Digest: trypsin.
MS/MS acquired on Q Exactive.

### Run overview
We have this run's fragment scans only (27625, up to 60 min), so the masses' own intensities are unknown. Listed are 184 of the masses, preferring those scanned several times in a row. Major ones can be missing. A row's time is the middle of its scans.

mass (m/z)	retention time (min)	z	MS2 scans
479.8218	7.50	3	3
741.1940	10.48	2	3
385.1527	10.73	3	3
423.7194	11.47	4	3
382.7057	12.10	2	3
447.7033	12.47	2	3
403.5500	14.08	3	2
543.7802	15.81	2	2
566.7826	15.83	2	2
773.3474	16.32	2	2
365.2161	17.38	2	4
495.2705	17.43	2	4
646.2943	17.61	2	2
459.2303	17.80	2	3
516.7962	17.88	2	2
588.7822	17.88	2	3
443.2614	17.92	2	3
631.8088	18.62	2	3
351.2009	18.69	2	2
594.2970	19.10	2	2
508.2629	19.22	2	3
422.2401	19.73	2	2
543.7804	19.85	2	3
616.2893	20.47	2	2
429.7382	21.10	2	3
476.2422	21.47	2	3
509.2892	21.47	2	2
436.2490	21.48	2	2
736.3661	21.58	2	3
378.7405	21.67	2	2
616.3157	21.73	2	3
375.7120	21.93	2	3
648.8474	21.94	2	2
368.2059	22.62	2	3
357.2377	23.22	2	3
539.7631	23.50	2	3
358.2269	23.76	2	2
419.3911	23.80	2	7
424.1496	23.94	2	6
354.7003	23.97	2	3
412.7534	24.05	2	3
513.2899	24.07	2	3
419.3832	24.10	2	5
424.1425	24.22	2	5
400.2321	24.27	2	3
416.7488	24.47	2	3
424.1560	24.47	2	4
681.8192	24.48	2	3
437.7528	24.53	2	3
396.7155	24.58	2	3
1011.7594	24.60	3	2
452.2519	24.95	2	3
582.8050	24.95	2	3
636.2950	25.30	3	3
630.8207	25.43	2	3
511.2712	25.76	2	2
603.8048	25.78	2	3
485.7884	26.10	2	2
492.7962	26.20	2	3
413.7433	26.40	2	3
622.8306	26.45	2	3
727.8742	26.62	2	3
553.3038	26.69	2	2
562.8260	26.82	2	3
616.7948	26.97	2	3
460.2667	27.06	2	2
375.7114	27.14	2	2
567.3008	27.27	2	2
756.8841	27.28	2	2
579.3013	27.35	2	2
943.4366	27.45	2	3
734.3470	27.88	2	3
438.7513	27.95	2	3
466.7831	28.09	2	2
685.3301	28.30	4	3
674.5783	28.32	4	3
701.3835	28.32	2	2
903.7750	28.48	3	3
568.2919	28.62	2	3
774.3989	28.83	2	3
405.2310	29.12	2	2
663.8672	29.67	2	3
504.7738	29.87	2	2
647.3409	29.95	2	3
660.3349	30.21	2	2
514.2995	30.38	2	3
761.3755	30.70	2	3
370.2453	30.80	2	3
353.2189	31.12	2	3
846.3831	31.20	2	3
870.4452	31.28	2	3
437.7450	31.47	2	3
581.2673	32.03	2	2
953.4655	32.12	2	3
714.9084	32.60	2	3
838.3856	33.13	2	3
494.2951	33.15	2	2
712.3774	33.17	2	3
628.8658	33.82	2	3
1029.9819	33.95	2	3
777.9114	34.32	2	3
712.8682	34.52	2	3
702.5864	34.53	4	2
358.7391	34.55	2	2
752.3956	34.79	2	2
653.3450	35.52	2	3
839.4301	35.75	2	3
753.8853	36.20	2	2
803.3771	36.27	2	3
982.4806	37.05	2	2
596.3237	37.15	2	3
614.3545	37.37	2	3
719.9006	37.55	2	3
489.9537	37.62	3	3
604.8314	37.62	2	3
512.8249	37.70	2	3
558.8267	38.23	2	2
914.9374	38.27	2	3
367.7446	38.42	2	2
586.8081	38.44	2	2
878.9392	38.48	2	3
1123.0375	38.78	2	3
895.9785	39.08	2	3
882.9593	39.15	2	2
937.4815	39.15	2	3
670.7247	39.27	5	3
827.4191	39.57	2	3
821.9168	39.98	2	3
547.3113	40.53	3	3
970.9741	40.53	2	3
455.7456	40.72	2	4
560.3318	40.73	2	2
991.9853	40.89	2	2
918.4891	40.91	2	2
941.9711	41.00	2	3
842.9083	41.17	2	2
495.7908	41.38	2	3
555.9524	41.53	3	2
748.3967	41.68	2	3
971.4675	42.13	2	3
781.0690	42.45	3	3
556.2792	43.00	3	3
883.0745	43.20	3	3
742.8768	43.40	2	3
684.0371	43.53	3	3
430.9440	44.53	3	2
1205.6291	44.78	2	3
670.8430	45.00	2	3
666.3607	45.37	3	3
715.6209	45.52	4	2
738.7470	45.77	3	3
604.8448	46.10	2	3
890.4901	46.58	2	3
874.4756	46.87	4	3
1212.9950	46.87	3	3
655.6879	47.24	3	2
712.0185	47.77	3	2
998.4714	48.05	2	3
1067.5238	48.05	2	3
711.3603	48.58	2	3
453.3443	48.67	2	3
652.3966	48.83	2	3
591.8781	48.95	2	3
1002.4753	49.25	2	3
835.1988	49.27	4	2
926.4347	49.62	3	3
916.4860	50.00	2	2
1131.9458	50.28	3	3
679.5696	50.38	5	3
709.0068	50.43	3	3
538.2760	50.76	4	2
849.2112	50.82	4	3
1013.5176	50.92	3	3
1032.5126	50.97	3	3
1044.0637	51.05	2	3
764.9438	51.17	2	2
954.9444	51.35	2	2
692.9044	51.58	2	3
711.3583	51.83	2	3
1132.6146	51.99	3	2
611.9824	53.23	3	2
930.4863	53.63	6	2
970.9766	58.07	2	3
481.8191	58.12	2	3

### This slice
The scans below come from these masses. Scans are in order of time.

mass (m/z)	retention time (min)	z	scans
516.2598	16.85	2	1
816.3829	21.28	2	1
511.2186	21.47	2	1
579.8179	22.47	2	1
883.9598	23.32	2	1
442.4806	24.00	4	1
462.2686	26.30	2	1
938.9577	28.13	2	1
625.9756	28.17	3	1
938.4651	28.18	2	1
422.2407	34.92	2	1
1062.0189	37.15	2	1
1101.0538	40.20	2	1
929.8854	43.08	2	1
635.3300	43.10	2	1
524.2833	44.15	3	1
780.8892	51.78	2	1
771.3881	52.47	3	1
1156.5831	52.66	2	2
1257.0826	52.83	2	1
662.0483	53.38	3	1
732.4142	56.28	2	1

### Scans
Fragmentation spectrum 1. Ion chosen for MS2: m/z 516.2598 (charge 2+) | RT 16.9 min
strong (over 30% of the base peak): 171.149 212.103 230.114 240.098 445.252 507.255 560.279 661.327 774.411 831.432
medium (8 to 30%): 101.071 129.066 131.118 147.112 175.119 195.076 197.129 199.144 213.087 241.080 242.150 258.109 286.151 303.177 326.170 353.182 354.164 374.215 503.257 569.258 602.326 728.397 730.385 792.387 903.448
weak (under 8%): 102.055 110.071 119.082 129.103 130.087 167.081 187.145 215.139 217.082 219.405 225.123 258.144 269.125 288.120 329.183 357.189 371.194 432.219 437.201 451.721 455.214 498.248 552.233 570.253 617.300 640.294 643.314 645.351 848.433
Candidate: QEITDAAQR - 99%
Fragment assignments: 175.119 = y1 | 303.177 = y2 | 374.215 = y3 | 445.252 = y4 | 560.279 = y5 | 661.327 = y6 | 774.411 = y7 | 903.448 = y8 | 258.109 = b2 | 371.194 = b3 | 286.151 = y2-NH3 | 357.189 = y3-NH3 | 643.314 = y6-H2O | 240.098 = b2-H2O | 241.080 = b2-NH3 | 353.182 = b3-H2O | 354.164 = b3-NH3 | 455.214 = b4-NH3 | 569.258 = b5-H2O | 640.294 = b6-H2O | 101.071 = a1 | 230.114 = a2 | 507.255 = parent-H2O 2+ | 187.145 = internal IT-CO | 197.129 = internal IT-H2O | 215.139 = internal IT | 217.082 = internal TD | 288.120 = internal TDA | 102.055 = E immonium

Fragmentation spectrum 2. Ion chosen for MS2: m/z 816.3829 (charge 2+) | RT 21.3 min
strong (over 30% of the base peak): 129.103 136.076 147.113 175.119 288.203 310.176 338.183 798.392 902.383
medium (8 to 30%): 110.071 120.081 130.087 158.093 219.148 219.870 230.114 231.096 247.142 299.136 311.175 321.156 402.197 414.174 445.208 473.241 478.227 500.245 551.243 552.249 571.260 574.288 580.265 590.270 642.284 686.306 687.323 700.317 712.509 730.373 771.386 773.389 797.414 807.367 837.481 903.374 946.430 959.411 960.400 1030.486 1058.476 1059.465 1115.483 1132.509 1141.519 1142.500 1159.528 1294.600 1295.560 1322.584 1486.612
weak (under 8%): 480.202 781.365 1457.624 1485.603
Candidate: VREDADTDGVTYYK - 99%
Fragment assignments: 147.113 = y1 | 310.176 = y2 | 473.241 = y3 | 574.288 = y4 | 730.373 = y6 | 1132.509 = y10 | 500.245 = b4 | 686.306 = b6 | 902.383 = b8 | 959.411 = b9 | 480.202 = b9 2+ | 1058.476 = b10 | 1159.528 = b11 | 580.265 = b11 2+ | 1322.584 = b12 | 129.103 = y1-H2O | 130.087 = y1-NH3 | 1115.483 = y10-NH3 | 1141.519 = b11-H2O | 1142.500 = b11-NH3 | 571.260 = b11-H2O 2+ | 1030.486 = a10 | 1294.600 = a12 | 807.367 = parent-H2O 2+ | 136.076 = Y immonium

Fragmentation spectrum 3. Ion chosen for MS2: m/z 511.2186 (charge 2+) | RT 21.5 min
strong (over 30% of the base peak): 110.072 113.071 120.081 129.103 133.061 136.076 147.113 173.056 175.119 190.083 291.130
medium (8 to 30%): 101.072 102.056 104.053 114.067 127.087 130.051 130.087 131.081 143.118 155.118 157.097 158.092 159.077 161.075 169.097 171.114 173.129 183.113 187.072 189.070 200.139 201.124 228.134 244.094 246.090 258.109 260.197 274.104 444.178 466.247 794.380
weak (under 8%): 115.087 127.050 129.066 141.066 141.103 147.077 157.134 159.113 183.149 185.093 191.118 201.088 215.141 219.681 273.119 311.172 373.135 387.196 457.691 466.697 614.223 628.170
Candidate: GMGEADAVTGN - 99%
Fragment assignments: 133.061 = y1 | 190.083 = y2 | 291.130 = y3 | 189.070 = b2 | 246.090 = b3 | 173.056 = y2-NH3 | 273.119 = y3-H2O | 274.104 = y3-NH3 | 614.223 = b7-H2O | 161.075 = a2 | 258.109 = internal GEA | 373.135 = internal GEAD | 102.056 = E immonium | 104.053 = M immonium

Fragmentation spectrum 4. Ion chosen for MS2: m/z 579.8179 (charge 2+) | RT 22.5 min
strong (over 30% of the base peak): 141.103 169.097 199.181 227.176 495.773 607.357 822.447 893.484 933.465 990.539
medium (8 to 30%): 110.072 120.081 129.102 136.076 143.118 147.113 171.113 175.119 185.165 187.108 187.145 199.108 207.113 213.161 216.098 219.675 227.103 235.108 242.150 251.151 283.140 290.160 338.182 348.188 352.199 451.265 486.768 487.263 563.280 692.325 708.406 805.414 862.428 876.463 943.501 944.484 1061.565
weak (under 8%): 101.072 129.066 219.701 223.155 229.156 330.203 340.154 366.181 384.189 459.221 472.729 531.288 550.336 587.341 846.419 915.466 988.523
Candidate: PAPANTGVIYR - 99%
Fragment assignments: 175.119 = y1 | 338.182 = y2 | 451.265 = y3 | 550.336 = y4 | 607.357 = y5 | 708.406 = y6 | 822.447 = y7 | 893.484 = y8 | 990.539 = y9 | 495.773 = y9 2+ | 531.288 = y10 2+ | 169.097 = b2 | 805.414 = y7-NH3 | 876.463 = y8-NH3 | 486.768 = y9-H2O 2+ | 487.263 = y9-NH3 2+ | 141.103 = a2 | 185.165 = internal VI-CO | 213.161 = internal VI | 216.098 = internal NT | 283.140 = internal PAN | 384.189 = internal PANT | 136.076 = Y immonium

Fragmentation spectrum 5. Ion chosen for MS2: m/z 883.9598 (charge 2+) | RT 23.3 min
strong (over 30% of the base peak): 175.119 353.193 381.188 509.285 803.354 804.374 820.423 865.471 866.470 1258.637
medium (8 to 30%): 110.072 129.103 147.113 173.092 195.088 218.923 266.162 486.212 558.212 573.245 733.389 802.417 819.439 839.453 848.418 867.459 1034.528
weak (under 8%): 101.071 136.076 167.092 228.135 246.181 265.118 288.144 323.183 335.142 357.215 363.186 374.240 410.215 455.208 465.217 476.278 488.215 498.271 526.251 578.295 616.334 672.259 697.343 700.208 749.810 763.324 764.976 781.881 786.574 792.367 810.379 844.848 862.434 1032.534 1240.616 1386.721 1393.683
Candidate: VSGHKPEGIEPFDQVK - 99%
Fragment assignments: 147.113 = y1 | 246.181 = y2 | 374.240 = y3 | 733.389 = y6 | 862.434 = y7 | 1032.534 = y9 | 1258.637 = y11 | 1386.721 = y12 | 381.188 = b4 | 509.285 = b5 | 1034.528 = b10 | 1393.683 = b13 | 697.343 = b13 2+ | 129.103 = y1-H2O | 357.215 = y3-NH3 | 1240.616 = y11-H2O | 353.193 = a4 | 323.183 = internal GHK | 410.215 = internal SGHK | 488.215 = internal PFDQ | 526.251 = internal PEGIE | 101.071 = Q immonium | 110.072 = H immonium

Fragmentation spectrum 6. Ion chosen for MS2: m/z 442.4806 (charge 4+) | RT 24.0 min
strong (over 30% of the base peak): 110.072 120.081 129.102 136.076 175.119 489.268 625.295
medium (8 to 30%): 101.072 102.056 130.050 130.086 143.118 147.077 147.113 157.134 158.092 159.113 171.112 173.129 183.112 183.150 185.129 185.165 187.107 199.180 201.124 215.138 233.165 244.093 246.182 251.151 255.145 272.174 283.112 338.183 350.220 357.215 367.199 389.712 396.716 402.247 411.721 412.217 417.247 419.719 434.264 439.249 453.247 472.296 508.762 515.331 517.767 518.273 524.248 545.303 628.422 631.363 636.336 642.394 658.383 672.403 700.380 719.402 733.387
The same neutral mass as scan 5, in a different charge state. Recurring here: that scan's y1, y2 and y6.
Candidate: VSGHKPEGIEPFDQVK - 90%
Fragment assignments: 147.113 = y1 | 246.182 = y2 | 489.268 = y4 | 636.336 = y5 | 733.387 = y6 | 367.199 = y6 2+ | 187.107 = b2 | 255.145 = b5 2+ | 453.247 = b9 2+ | 517.767 = b10 2+ | 129.102 = y1-H2O | 130.086 = y1-NH3 | 357.215 = y3-NH3 | 508.762 = b10-H2O 2+ | 159.113 = a2 | 412.217 = internal KPEG | 101.072 = Q immonium | 102.056 = E immonium | 110.072 = H immonium | 120.081 = F immonium

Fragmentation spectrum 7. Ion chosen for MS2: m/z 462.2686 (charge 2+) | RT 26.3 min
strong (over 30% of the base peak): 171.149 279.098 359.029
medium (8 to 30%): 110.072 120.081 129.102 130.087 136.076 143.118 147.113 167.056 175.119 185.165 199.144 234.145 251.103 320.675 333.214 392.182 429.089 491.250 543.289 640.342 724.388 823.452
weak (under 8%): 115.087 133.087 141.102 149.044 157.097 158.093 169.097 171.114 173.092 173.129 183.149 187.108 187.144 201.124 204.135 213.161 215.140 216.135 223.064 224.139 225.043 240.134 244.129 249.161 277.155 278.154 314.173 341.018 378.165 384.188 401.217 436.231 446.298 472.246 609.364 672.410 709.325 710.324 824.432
Candidate: LGLPAAPER - 90%
Fragment assignments: 175.119 = y1 | 401.217 = y3 | 543.289 = y5 | 640.342 = y6 | 320.675 = y6 2+ | 171.114 = b2 | 158.093 = y1-NH3 | 384.188 = y3-NH3 | 143.118 = a2

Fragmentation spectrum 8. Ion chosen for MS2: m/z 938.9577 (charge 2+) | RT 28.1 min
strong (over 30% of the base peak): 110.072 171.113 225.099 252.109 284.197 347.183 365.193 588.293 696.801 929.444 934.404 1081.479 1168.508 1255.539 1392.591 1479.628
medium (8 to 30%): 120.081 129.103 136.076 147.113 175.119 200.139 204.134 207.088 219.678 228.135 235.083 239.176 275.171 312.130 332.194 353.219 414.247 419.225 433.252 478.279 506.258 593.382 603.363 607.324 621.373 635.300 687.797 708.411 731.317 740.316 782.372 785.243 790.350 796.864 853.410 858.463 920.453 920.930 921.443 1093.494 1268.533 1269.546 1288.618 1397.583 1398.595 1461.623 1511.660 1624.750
Candidate: VALLSHSSFGSSDC[Propionamide]PAAR at M+1 - 99%
Fragment assignments: 175.119 = y1 | 414.247 = y4 | 588.293 = y5 | 790.350 = y7 | 934.404 = y9 | 1081.479 = y10 | 1168.508 = y11 | 1255.539 = y12 | 1392.591 = y13 | 696.801 = y13 2+ | 1479.628 = y14 | 740.316 = y14 2+ | 796.864 = y15 2+ | 853.410 = y16 2+ | 171.113 = b2 | 284.197 = b3 | 621.373 = b6 | 708.411 = b7 | 1288.618 = b13 | 687.797 = y13-H2O 2+ | 1461.623 = y14-H2O | 731.317 = y14-H2O 2+ | 603.363 = b6-H2O | 593.382 = a6 | 929.444 = parent-H2O 2+ | 207.088 = internal SH-H2O | 225.099 = internal SH | 312.130 = internal SHS | 110.072 = H immonium | 120.081 = F immonium

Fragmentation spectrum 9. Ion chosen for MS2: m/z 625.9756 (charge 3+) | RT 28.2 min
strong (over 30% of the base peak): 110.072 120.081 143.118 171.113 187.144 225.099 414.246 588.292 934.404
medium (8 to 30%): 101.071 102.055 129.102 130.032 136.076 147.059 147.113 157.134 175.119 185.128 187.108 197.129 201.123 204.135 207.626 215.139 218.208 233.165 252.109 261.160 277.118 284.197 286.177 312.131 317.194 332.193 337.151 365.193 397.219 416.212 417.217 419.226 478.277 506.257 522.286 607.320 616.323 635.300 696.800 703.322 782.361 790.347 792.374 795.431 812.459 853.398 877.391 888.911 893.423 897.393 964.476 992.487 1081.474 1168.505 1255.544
Candidate: VALLSHSSFGSSDC[Propionamide]PAAR - 99%
Fragment assignments: 175.119 = y1 | 317.194 = y3 | 414.246 = y4 | 207.626 = y4 2+ | 588.292 = y5 | 703.322 = y6 | 790.347 = y7 | 877.391 = y8 | 934.404 = y9 | 1081.474 = y10 | 1168.505 = y11 | 1255.544 = y12 | 696.800 = y13 2+ | 853.398 = y16 2+ | 888.911 = y17 2+ | 171.113 = b2 | 284.197 = b3 | 795.431 = b8 | 397.219 = y4-NH3 | 143.118 = a2 | 157.134 = internal AL-CO | 185.128 = internal AL | 201.123 = internal LS | 225.099 = internal SH | 312.131 = internal SHS | 110.072 = H immonium | 120.081 = F immonium

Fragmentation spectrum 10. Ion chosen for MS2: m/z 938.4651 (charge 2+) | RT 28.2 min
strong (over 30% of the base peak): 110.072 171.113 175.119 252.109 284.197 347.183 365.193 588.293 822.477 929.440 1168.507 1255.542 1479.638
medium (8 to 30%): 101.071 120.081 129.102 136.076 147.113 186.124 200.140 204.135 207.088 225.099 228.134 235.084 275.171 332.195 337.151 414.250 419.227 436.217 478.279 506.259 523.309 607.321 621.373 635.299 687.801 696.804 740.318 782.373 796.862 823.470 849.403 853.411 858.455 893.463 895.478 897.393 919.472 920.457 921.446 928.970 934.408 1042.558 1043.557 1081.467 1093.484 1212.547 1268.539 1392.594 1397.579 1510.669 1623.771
The same neutral mass as scan 9, at another charge and at about the same time. Recurring here: scan 9's y4, y5, y9, y10, y11, y12, y13 2+ and y16 2+.
Candidate: VALLSHSSFGSSDC[Propionamide]PAAR - 90%
Fragment assignments: 175.119 = y1 | 414.250 = y4 | 588.293 = y5 | 934.408 = y9 | 1081.467 = y10 | 1168.507 = y11 | 1255.542 = y12 | 1392.594 = y13 | 696.804 = y13 2+ | 1479.638 = y14 | 740.318 = y14 2+ | 796.862 = y15 2+ | 853.411 = y16 2+ | 171.113 = b2 | 284.197 = b3 | 621.373 = b6 | 687.801 = y13-H2O 2+ | 929.440 = parent-H2O 2+ | 207.088 = internal SH-H2O | 225.099 = internal SH | 110.072 = H immonium | 120.081 = F immonium

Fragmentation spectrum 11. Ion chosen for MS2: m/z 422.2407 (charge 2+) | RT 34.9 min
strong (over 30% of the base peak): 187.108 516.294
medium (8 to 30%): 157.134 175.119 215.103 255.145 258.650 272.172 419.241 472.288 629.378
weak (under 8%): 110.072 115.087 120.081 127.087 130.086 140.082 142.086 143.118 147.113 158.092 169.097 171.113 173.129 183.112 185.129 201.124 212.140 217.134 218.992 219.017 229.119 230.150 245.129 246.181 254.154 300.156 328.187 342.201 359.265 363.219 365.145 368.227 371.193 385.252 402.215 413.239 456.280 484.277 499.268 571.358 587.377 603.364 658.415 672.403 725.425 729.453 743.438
Candidate: DVIPFPR - 98%
Fragment assignments: 175.119 = y1 | 272.172 = y2 | 419.241 = y3 | 516.294 = y4 | 258.650 = y4 2+ | 629.378 = y5 | 215.103 = b2 | 328.187 = b3 | 158.092 = y1-NH3 | 255.145 = y2-NH3 | 402.215 = y3-NH3 | 499.268 = y4-NH3 | 187.108 = a2 | 413.239 = parent-H2O 2+ | 217.134 = internal PF-CO | 245.129 = internal PF | 120.081 = F immonium
Further peaks fit a co-eluting peptide: LAALDLVK (2+), giving 147.113 = y1 | 185.129 = b2 | 246.181 = y2 | 359.265 = y3 | 484.277 = b5 | 587.377 = y5 | 658.415 = y6 | 729.453 = y7

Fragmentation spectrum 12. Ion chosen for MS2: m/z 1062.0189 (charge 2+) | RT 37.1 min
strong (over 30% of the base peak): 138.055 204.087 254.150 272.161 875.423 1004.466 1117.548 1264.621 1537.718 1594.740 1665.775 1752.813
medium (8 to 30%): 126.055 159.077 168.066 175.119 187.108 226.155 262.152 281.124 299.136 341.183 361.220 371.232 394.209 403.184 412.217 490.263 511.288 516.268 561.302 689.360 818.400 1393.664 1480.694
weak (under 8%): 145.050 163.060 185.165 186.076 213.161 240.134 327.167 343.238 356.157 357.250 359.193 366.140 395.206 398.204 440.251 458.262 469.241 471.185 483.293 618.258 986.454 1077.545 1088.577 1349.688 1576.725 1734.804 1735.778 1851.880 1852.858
Candidate: GTIVSAGGSEFLEGEQAEVSR - 99%
Fragment assignments: 175.119 = y1 | 262.152 = y2 | 361.220 = y3 | 490.263 = y4 | 561.302 = y5 | 689.360 = y6 | 818.400 = y7 | 875.423 = y8 | 1004.466 = y9 | 1117.548 = y10 | 1264.621 = y11 | 1393.664 = y12 | 1480.694 = y13 | 1537.718 = y14 | 1594.740 = y15 | 1665.775 = y16 | 1752.813 = y17 | 1851.880 = y18 | 159.077 = b2 | 272.161 = b3 | 371.232 = b4 | 458.262 = b5 | 986.454 = y9-H2O | 1576.725 = y15-H2O | 1734.804 = y17-H2O | 1735.778 = y17-NH3 | 254.150 = b3-H2O | 440.251 = b5-H2O | 511.288 = b6-H2O | 343.238 = a4 | 185.165 = internal IV-CO | 187.108 = internal VS | 213.161 = internal IV

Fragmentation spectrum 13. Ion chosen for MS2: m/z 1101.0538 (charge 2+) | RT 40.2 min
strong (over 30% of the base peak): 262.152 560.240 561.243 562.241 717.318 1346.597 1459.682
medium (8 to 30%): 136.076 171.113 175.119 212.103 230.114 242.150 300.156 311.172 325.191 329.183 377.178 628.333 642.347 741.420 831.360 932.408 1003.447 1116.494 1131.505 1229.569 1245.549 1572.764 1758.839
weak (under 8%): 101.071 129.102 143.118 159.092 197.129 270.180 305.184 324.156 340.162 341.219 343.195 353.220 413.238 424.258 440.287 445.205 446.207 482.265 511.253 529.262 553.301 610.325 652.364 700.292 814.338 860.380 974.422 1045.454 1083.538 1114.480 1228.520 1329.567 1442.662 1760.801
Candidate: VAASLGELLTNQATNPNEDSR at M+1 - 99%
Fragment assignments: 175.119 = y1 | 262.152 = y2 | 377.178 = y3 | 717.318 = y6 | 831.360 = y7 | 932.408 = y8 | 1003.447 = y9 | 1131.505 = y10 | 1245.549 = y11 | 1346.597 = y12 | 1459.682 = y13 | 1572.764 = y14 | 1758.839 = y16 | 171.113 = b2 | 242.150 = b3 | 329.183 = b4 | 628.333 = b7 | 741.420 = b8 | 700.292 = y6-NH3 | 814.338 = y7-NH3 | 1114.480 = y10-NH3 | 1228.520 = y11-NH3 | 1329.567 = y12-NH3 | 1442.662 = y13-NH3 | 311.172 = b4-H2O | 424.258 = b5-H2O | 610.325 = b7-H2O | 143.118 = a2 | 212.103 = internal NP | 230.114 = internal AAS | 300.156 = internal LGE | 413.238 = internal LGEL | 101.071 = Q immonium

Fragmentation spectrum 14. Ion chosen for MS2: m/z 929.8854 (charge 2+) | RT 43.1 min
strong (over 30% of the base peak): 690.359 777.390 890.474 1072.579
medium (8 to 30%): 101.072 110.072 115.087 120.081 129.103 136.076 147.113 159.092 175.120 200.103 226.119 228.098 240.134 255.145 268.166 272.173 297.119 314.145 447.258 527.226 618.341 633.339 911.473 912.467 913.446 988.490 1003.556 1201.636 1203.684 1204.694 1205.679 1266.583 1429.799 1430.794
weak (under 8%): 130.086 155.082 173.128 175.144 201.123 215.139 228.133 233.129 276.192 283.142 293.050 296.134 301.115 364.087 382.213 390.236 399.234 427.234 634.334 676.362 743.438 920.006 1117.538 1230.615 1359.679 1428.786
Candidate: unknown

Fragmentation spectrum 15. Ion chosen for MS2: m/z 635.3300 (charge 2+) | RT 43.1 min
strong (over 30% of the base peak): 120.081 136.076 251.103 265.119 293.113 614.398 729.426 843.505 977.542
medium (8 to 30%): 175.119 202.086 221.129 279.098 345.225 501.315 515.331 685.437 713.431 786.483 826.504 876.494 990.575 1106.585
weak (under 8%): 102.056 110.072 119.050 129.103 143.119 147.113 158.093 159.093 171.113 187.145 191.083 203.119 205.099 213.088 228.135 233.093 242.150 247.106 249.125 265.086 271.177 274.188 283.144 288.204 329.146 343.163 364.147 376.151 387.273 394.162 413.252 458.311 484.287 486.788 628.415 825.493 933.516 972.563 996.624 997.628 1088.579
Candidate: YETFDINVLR - 99%
Fragment assignments: 175.119 = y1 | 288.204 = y2 | 387.273 = y3 | 501.315 = y4 | 614.398 = y5 | 729.426 = y6 | 876.494 = y7 | 977.542 = y8 | 1106.585 = y9 | 293.113 = b2 | 394.162 = b3 | 158.093 = y1-NH3 | 271.177 = y2-NH3 | 484.287 = y4-NH3 | 1088.579 = y9-H2O | 376.151 = b3-H2O | 265.119 = a2 | 221.129 = internal TF-CO | 228.135 = internal IN | 249.125 = internal TF | 343.163 = internal DIN | 102.056 = E immonium | 120.081 = F immonium | 136.076 = Y immonium
Further peaks fit a co-eluting peptide: DYFGTGLGIAVR (2+), giving 274.188 = y2 | 279.098 = b2 | 345.225 = y3 | 458.311 = y4 | 515.331 = y5 | 628.415 = y6 | 685.437 = y7 | 786.483 = y8 | 843.505 = y9 | 990.575 = y10

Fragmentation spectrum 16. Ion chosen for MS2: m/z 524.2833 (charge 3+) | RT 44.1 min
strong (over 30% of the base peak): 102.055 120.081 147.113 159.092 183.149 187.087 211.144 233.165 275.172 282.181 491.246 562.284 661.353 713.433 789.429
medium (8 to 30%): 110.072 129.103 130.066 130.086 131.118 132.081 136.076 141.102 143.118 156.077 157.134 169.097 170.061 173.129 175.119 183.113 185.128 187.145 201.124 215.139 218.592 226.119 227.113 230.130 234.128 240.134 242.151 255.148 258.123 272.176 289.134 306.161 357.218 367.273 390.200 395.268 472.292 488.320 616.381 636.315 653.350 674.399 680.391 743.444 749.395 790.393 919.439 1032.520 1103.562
Candidate: GSLPIALEEVATDGAK - 99%
Fragment assignments: 147.113 = y1 | 275.172 = y3 | 390.200 = y4 | 491.246 = y5 | 562.284 = y6 | 661.353 = y7 | 790.393 = y8 | 919.439 = y9 | 1032.520 = y10 | 1103.562 = y11 | 129.103 = y1-H2O | 130.086 = y1-NH3 | 201.124 = y2-NH3 | 187.087 = y4-NH3 2+ | 240.134 = b3-H2O | 282.181 = internal PIA | 395.268 = internal LPIA | 653.350 = internal PIALEE | 102.055 = E immonium

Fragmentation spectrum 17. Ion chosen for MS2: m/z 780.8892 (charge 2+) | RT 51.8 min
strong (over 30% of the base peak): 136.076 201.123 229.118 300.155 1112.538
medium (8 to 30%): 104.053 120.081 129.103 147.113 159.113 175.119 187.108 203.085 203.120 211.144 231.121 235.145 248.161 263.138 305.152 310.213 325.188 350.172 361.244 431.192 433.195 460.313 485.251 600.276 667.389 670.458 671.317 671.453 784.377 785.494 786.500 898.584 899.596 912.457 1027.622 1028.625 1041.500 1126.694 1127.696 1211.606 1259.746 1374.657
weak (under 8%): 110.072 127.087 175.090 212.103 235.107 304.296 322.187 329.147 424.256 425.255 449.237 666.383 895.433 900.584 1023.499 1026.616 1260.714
Candidate: SVYVAEQLADYFR - 99%
Fragment assignments: 175.119 = y1 | 322.187 = y2 | 485.251 = y3 | 600.276 = y4 | 671.317 = y5 | 912.457 = y7 | 1041.500 = y8 | 1112.538 = y9 | 1211.606 = y10 | 1374.657 = y11 | 187.108 = b2 | 350.172 = b3 | 449.237 = b4 | 895.433 = y7-NH3 | 1023.499 = y8-H2O | 159.113 = a2 | 300.155 = internal VAE | 329.147 = internal AEQ | 120.081 = F immonium | 136.076 = Y immonium

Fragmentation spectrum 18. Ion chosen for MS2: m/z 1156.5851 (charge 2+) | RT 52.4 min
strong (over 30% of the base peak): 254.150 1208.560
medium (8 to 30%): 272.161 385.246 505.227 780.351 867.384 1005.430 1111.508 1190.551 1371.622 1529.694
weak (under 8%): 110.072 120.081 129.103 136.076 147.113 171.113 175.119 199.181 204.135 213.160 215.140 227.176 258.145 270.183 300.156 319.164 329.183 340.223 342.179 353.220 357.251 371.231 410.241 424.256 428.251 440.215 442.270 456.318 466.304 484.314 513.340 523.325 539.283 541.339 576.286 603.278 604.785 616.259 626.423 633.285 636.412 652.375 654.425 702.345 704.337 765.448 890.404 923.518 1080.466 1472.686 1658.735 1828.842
Candidate: GTLIVGLEGTYPPFSFQGEDGK - 90%
Fragment assignments: 147.113 = y1 | 204.135 = y2 | 319.164 = y3 | 505.227 = y5 | 633.285 = y6 | 780.351 = y7 | 867.384 = y8 | 1111.508 = y10 | 1208.560 = y11 | 604.785 = y11 2+ | 1371.622 = y12 | 1472.686 = y13 | 1529.694 = y14 | 1658.735 = y15 | 1828.842 = y17 | 272.161 = b3 | 385.246 = b4 | 484.314 = b5 | 541.339 = b6 | 654.425 = b7 | 129.103 = y1-H2O | 616.259 = y6-NH3 | 1190.551 = y11-H2O | 254.150 = b3-H2O | 466.304 = b5-H2O | 523.325 = b6-H2O | 636.412 = b7-H2O | 765.448 = b8-H2O | 923.518 = b10-H2O | 357.251 = a4 | 456.318 = a5 | 513.340 = a6 | 626.423 = a7 | 171.113 = internal GL | 199.181 = internal LI-CO | 213.160 = internal IV | 215.140 = internal TL | 227.176 = internal LI | 270.183 = internal IVG | 300.156 = internal GLE | 576.286 = internal PPFSF | 704.337 = internal PPFSFQ | 120.081 = F immonium | 136.076 = Y immonium

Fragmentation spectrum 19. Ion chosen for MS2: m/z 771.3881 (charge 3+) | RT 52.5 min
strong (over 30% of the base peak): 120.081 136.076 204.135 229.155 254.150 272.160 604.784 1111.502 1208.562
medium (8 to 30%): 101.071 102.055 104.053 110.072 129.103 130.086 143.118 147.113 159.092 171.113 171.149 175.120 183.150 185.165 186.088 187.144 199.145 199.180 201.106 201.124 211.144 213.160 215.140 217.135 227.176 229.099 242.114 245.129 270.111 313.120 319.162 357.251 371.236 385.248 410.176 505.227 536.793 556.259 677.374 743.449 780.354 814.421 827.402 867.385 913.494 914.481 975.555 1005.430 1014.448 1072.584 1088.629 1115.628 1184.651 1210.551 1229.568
The same neutral mass as scan 18, in a different charge state and at about the same time. Recurring here: that scan's y2, y3, y5, y7, y8, y10, y11 and y11 2+.
Candidate: GTLIVGLEGTYPPFSFQGEDGK - 99%
Fragment assignments: 147.113 = y1 | 204.135 = y2 | 319.162 = y3 | 505.227 = y5 | 780.354 = y7 | 867.385 = y8 | 1014.448 = y9 | 1111.502 = y10 | 556.259 = y10 2+ | 1208.562 = y11 | 604.784 = y11 2+ | 272.160 = b3 | 385.248 = b4 | 129.103 = y1-H2O | 130.086 = y1-NH3 | 254.150 = b3-H2O | 357.251 = a4 | 143.118 = internal GL-CO | 171.113 = internal GL | 185.165 = internal IV-CO | 186.088 = internal QG | 187.144 = internal TL-CO | 199.180 = internal LI-CO | 213.160 = internal IV | 215.140 = internal TL | 217.135 = internal PF-CO | 227.176 = internal LI | 245.129 = internal PF | 101.071 = Q immonium | 102.055 = E immonium | 120.081 = F immonium | 136.076 = Y immonium

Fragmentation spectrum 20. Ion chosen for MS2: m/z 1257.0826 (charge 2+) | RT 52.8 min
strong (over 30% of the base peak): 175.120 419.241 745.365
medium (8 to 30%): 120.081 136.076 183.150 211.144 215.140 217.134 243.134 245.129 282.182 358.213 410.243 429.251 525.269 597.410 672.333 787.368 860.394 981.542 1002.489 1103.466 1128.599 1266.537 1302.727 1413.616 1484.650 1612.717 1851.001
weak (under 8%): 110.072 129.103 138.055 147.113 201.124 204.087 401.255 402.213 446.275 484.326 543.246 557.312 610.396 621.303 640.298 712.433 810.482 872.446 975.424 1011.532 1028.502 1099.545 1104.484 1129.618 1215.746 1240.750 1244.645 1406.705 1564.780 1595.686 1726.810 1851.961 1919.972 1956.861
Candidate: FPLAQDDLQAFYQDDPNDPFR at M+1 - 99%
Fragment assignments: 175.120 = y1 | 419.241 = y3 | 745.365 = y6 | 860.394 = y7 | 975.424 = y8 | 1103.466 = y9 | 1266.537 = y10 | 1413.616 = y11 | 1484.650 = y12 | 1612.717 = y13 | 245.129 = b2 | 358.213 = b3 | 429.251 = b4 | 557.312 = b5 | 672.333 = b6 | 787.368 = b7 | 1028.502 = b9 | 1099.545 = b10 | 402.213 = y3-NH3 | 1595.686 = y13-NH3 | 217.134 = a2 | 401.255 = a4 | 183.150 = internal PL-CO | 211.144 = internal PL | 282.182 = internal PLA | 410.243 = internal PLAQ | 525.269 = internal PLAQD | 640.298 = internal PLAQDD | 120.081 = F immonium | 136.076 = Y immonium

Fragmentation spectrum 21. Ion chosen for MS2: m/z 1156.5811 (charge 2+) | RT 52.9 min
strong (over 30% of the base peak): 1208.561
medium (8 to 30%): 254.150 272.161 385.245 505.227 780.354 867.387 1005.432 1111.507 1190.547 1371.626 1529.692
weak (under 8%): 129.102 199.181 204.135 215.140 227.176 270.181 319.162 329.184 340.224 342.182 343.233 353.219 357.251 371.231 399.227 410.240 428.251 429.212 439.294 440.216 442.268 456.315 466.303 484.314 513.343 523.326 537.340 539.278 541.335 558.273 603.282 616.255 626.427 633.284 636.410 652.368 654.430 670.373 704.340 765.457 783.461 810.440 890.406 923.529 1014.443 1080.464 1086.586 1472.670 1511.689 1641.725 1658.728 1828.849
The same neutral mass as scan 19, at another charge and at about the same time. The peaks in common include scan 19's b4, y2, y3, y5, y7, y8, y10 and y11.
Candidate: GTLIVGLEGTYPPFSFQGEDGK - 99%
Fragment assignments: 204.135 = y2 | 319.162 = y3 | 505.227 = y5 | 633.284 = y6 | 780.354 = y7 | 867.387 = y8 | 1111.507 = y10 | 1208.561 = y11 | 1371.626 = y12 | 1472.670 = y13 | 1529.692 = y14 | 1658.728 = y15 | 1828.849 = y17 | 272.161 = b3 | 385.245 = b4 | 484.314 = b5 | 541.335 = b6 | 783.461 = b8 | 129.102 = y1-H2O | 616.255 = y6-NH3 | 1190.547 = y11-H2O | 1511.689 = y14-H2O | 254.150 = b3-H2O | 466.303 = b5-H2O | 523.326 = b6-H2O | 636.410 = b7-H2O | 765.457 = b8-H2O | 923.529 = b10-H2O | 1086.586 = b11-H2O | 357.251 = a4 | 513.343 = a6 | 199.181 = internal LI-CO | 215.140 = internal TL | 227.176 = internal LI | 270.181 = internal IVG | 342.182 = internal PPF | 399.227 = internal VGLE | 429.212 = internal PPFS | 704.340 = internal PPFSFQ

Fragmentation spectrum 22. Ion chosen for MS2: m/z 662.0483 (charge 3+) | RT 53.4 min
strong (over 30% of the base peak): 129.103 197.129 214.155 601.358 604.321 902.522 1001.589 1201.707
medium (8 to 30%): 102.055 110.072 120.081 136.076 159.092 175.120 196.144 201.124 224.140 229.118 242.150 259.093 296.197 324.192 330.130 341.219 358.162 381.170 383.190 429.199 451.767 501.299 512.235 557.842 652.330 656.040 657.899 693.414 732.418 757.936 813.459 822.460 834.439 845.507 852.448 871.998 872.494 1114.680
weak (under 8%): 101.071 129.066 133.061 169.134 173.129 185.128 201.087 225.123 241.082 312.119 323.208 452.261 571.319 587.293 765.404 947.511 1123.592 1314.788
Candidate: QLVEEAISLVGLKPFANR - 99%
Fragment assignments: 175.120 = y1 | 604.321 = y5 | 732.418 = y6 | 845.507 = y7 | 902.522 = y8 | 451.767 = y8 2+ | 1001.589 = y9 | 501.299 = y9 2+ | 1114.680 = y10 | 557.842 = y10 2+ | 1201.707 = y11 | 601.358 = y11 2+ | 1314.788 = y12 | 657.899 = y12 2+ | 693.414 = y13 2+ | 757.936 = y14 2+ | 822.460 = y15 2+ | 871.998 = y16 2+ | 242.150 = b2 | 341.219 = b3 | 587.293 = y5-NH3 | 813.459 = y15-H2O 2+ | 224.140 = b2-H2O | 225.123 = b2-NH3 | 323.208 = b3-H2O | 324.192 = b3-NH3 | 652.330 = b6-H2O | 852.448 = b8-H2O | 101.071 = a1 | 214.155 = a2 | 656.040 = parent-H2O 3+ | 173.129 = internal IS-CO | 185.128 = internal AI | 201.087 = internal EA | 201.124 = internal IS | 229.118 = internal VE | 241.082 = internal EE-H2O | 259.093 = internal EE | 312.119 = internal EEA-H2O | 330.130 = internal EEA | 358.162 = internal VEE | 429.199 = internal VEEA | 102.055 = E immonium | 120.081 = F immonium | 872.494 = y16 2+ isotope

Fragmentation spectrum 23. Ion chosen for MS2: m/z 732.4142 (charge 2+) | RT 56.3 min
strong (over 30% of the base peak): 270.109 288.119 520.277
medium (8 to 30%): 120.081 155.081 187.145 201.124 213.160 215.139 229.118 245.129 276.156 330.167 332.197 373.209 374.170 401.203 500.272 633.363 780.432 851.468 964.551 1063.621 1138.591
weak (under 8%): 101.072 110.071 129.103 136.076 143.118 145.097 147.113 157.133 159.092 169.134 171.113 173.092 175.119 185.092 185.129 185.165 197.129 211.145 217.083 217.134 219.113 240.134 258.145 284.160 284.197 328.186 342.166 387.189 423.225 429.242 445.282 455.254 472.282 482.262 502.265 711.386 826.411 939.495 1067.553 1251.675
Candidate: ATDLVLAFLPFEK - 99%
Fragment assignments: 147.113 = y1 | 276.156 = y2 | 423.225 = y3 | 520.277 = y4 | 633.363 = y5 | 780.432 = y6 | 851.468 = y7 | 964.551 = y8 | 1063.621 = y9 | 173.092 = b2 | 288.119 = b3 | 401.203 = b4 | 500.272 = b5 | 129.103 = y1-H2O | 258.145 = y2-H2O | 502.265 = y4-H2O | 155.081 = b2-H2O | 270.109 = b3-H2O | 482.262 = b5-H2O | 145.097 = a2 | 373.209 = a4 | 157.133 = internal LA-CO | 185.129 = internal LA | 185.165 = internal LV-CO | 201.124 = internal DL-CO | 211.145 = internal LP | 213.160 = internal LV | 217.083 = internal TD | 217.134 = internal PF-CO | 219.113 = internal AF | 229.118 = internal DL | 245.129 = internal PF | 284.197 = internal VLA | 328.186 = internal DLV | 330.167 = internal TDL | 332.197 = internal LAF | 374.170 = internal PFE | 445.282 = internal LAFL | 120.081 = F immonium

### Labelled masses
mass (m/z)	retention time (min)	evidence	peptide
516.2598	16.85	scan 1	QEITDAAQR
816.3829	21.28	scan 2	VREDADTDGVTYYK
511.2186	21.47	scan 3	GMGEADAVTGN
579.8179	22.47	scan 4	PAPANTGVIYR
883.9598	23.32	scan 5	VSGHKPEGIEPFDQVK
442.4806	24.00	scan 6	VSGHKPEGIEPFDQVK
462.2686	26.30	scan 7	LGLPAAPER
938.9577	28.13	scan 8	VALLSHSSFGSSDC[Propionamide]PAAR at M+1
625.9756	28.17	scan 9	VALLSHSSFGSSDC[Propionamide]PAAR
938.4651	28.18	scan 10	VALLSHSSFGSSDC[Propionamide]PAAR
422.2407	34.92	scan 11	DVIPFPR
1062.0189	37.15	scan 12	GTIVSAGGSEFLEGEQAEVSR
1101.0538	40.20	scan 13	VAASLGELLTNQATNPNEDSR at M+1
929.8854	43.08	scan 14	unknown
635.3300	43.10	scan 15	YETFDINVLR
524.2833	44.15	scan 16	GSLPIALEEVATDGAK
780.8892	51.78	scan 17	SVYVAEQLADYFR
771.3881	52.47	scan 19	GTLIVGLEGTYPPFSFQGEDGK
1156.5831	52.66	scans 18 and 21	GTLIVGLEGTYPPFSFQGEDGK
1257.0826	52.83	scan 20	FPLAQDDLQAFYQDDPNDPFR at M+1
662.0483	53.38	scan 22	QLVEEAISLVGLKPFANR
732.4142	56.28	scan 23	ATDLVLAFLPFEK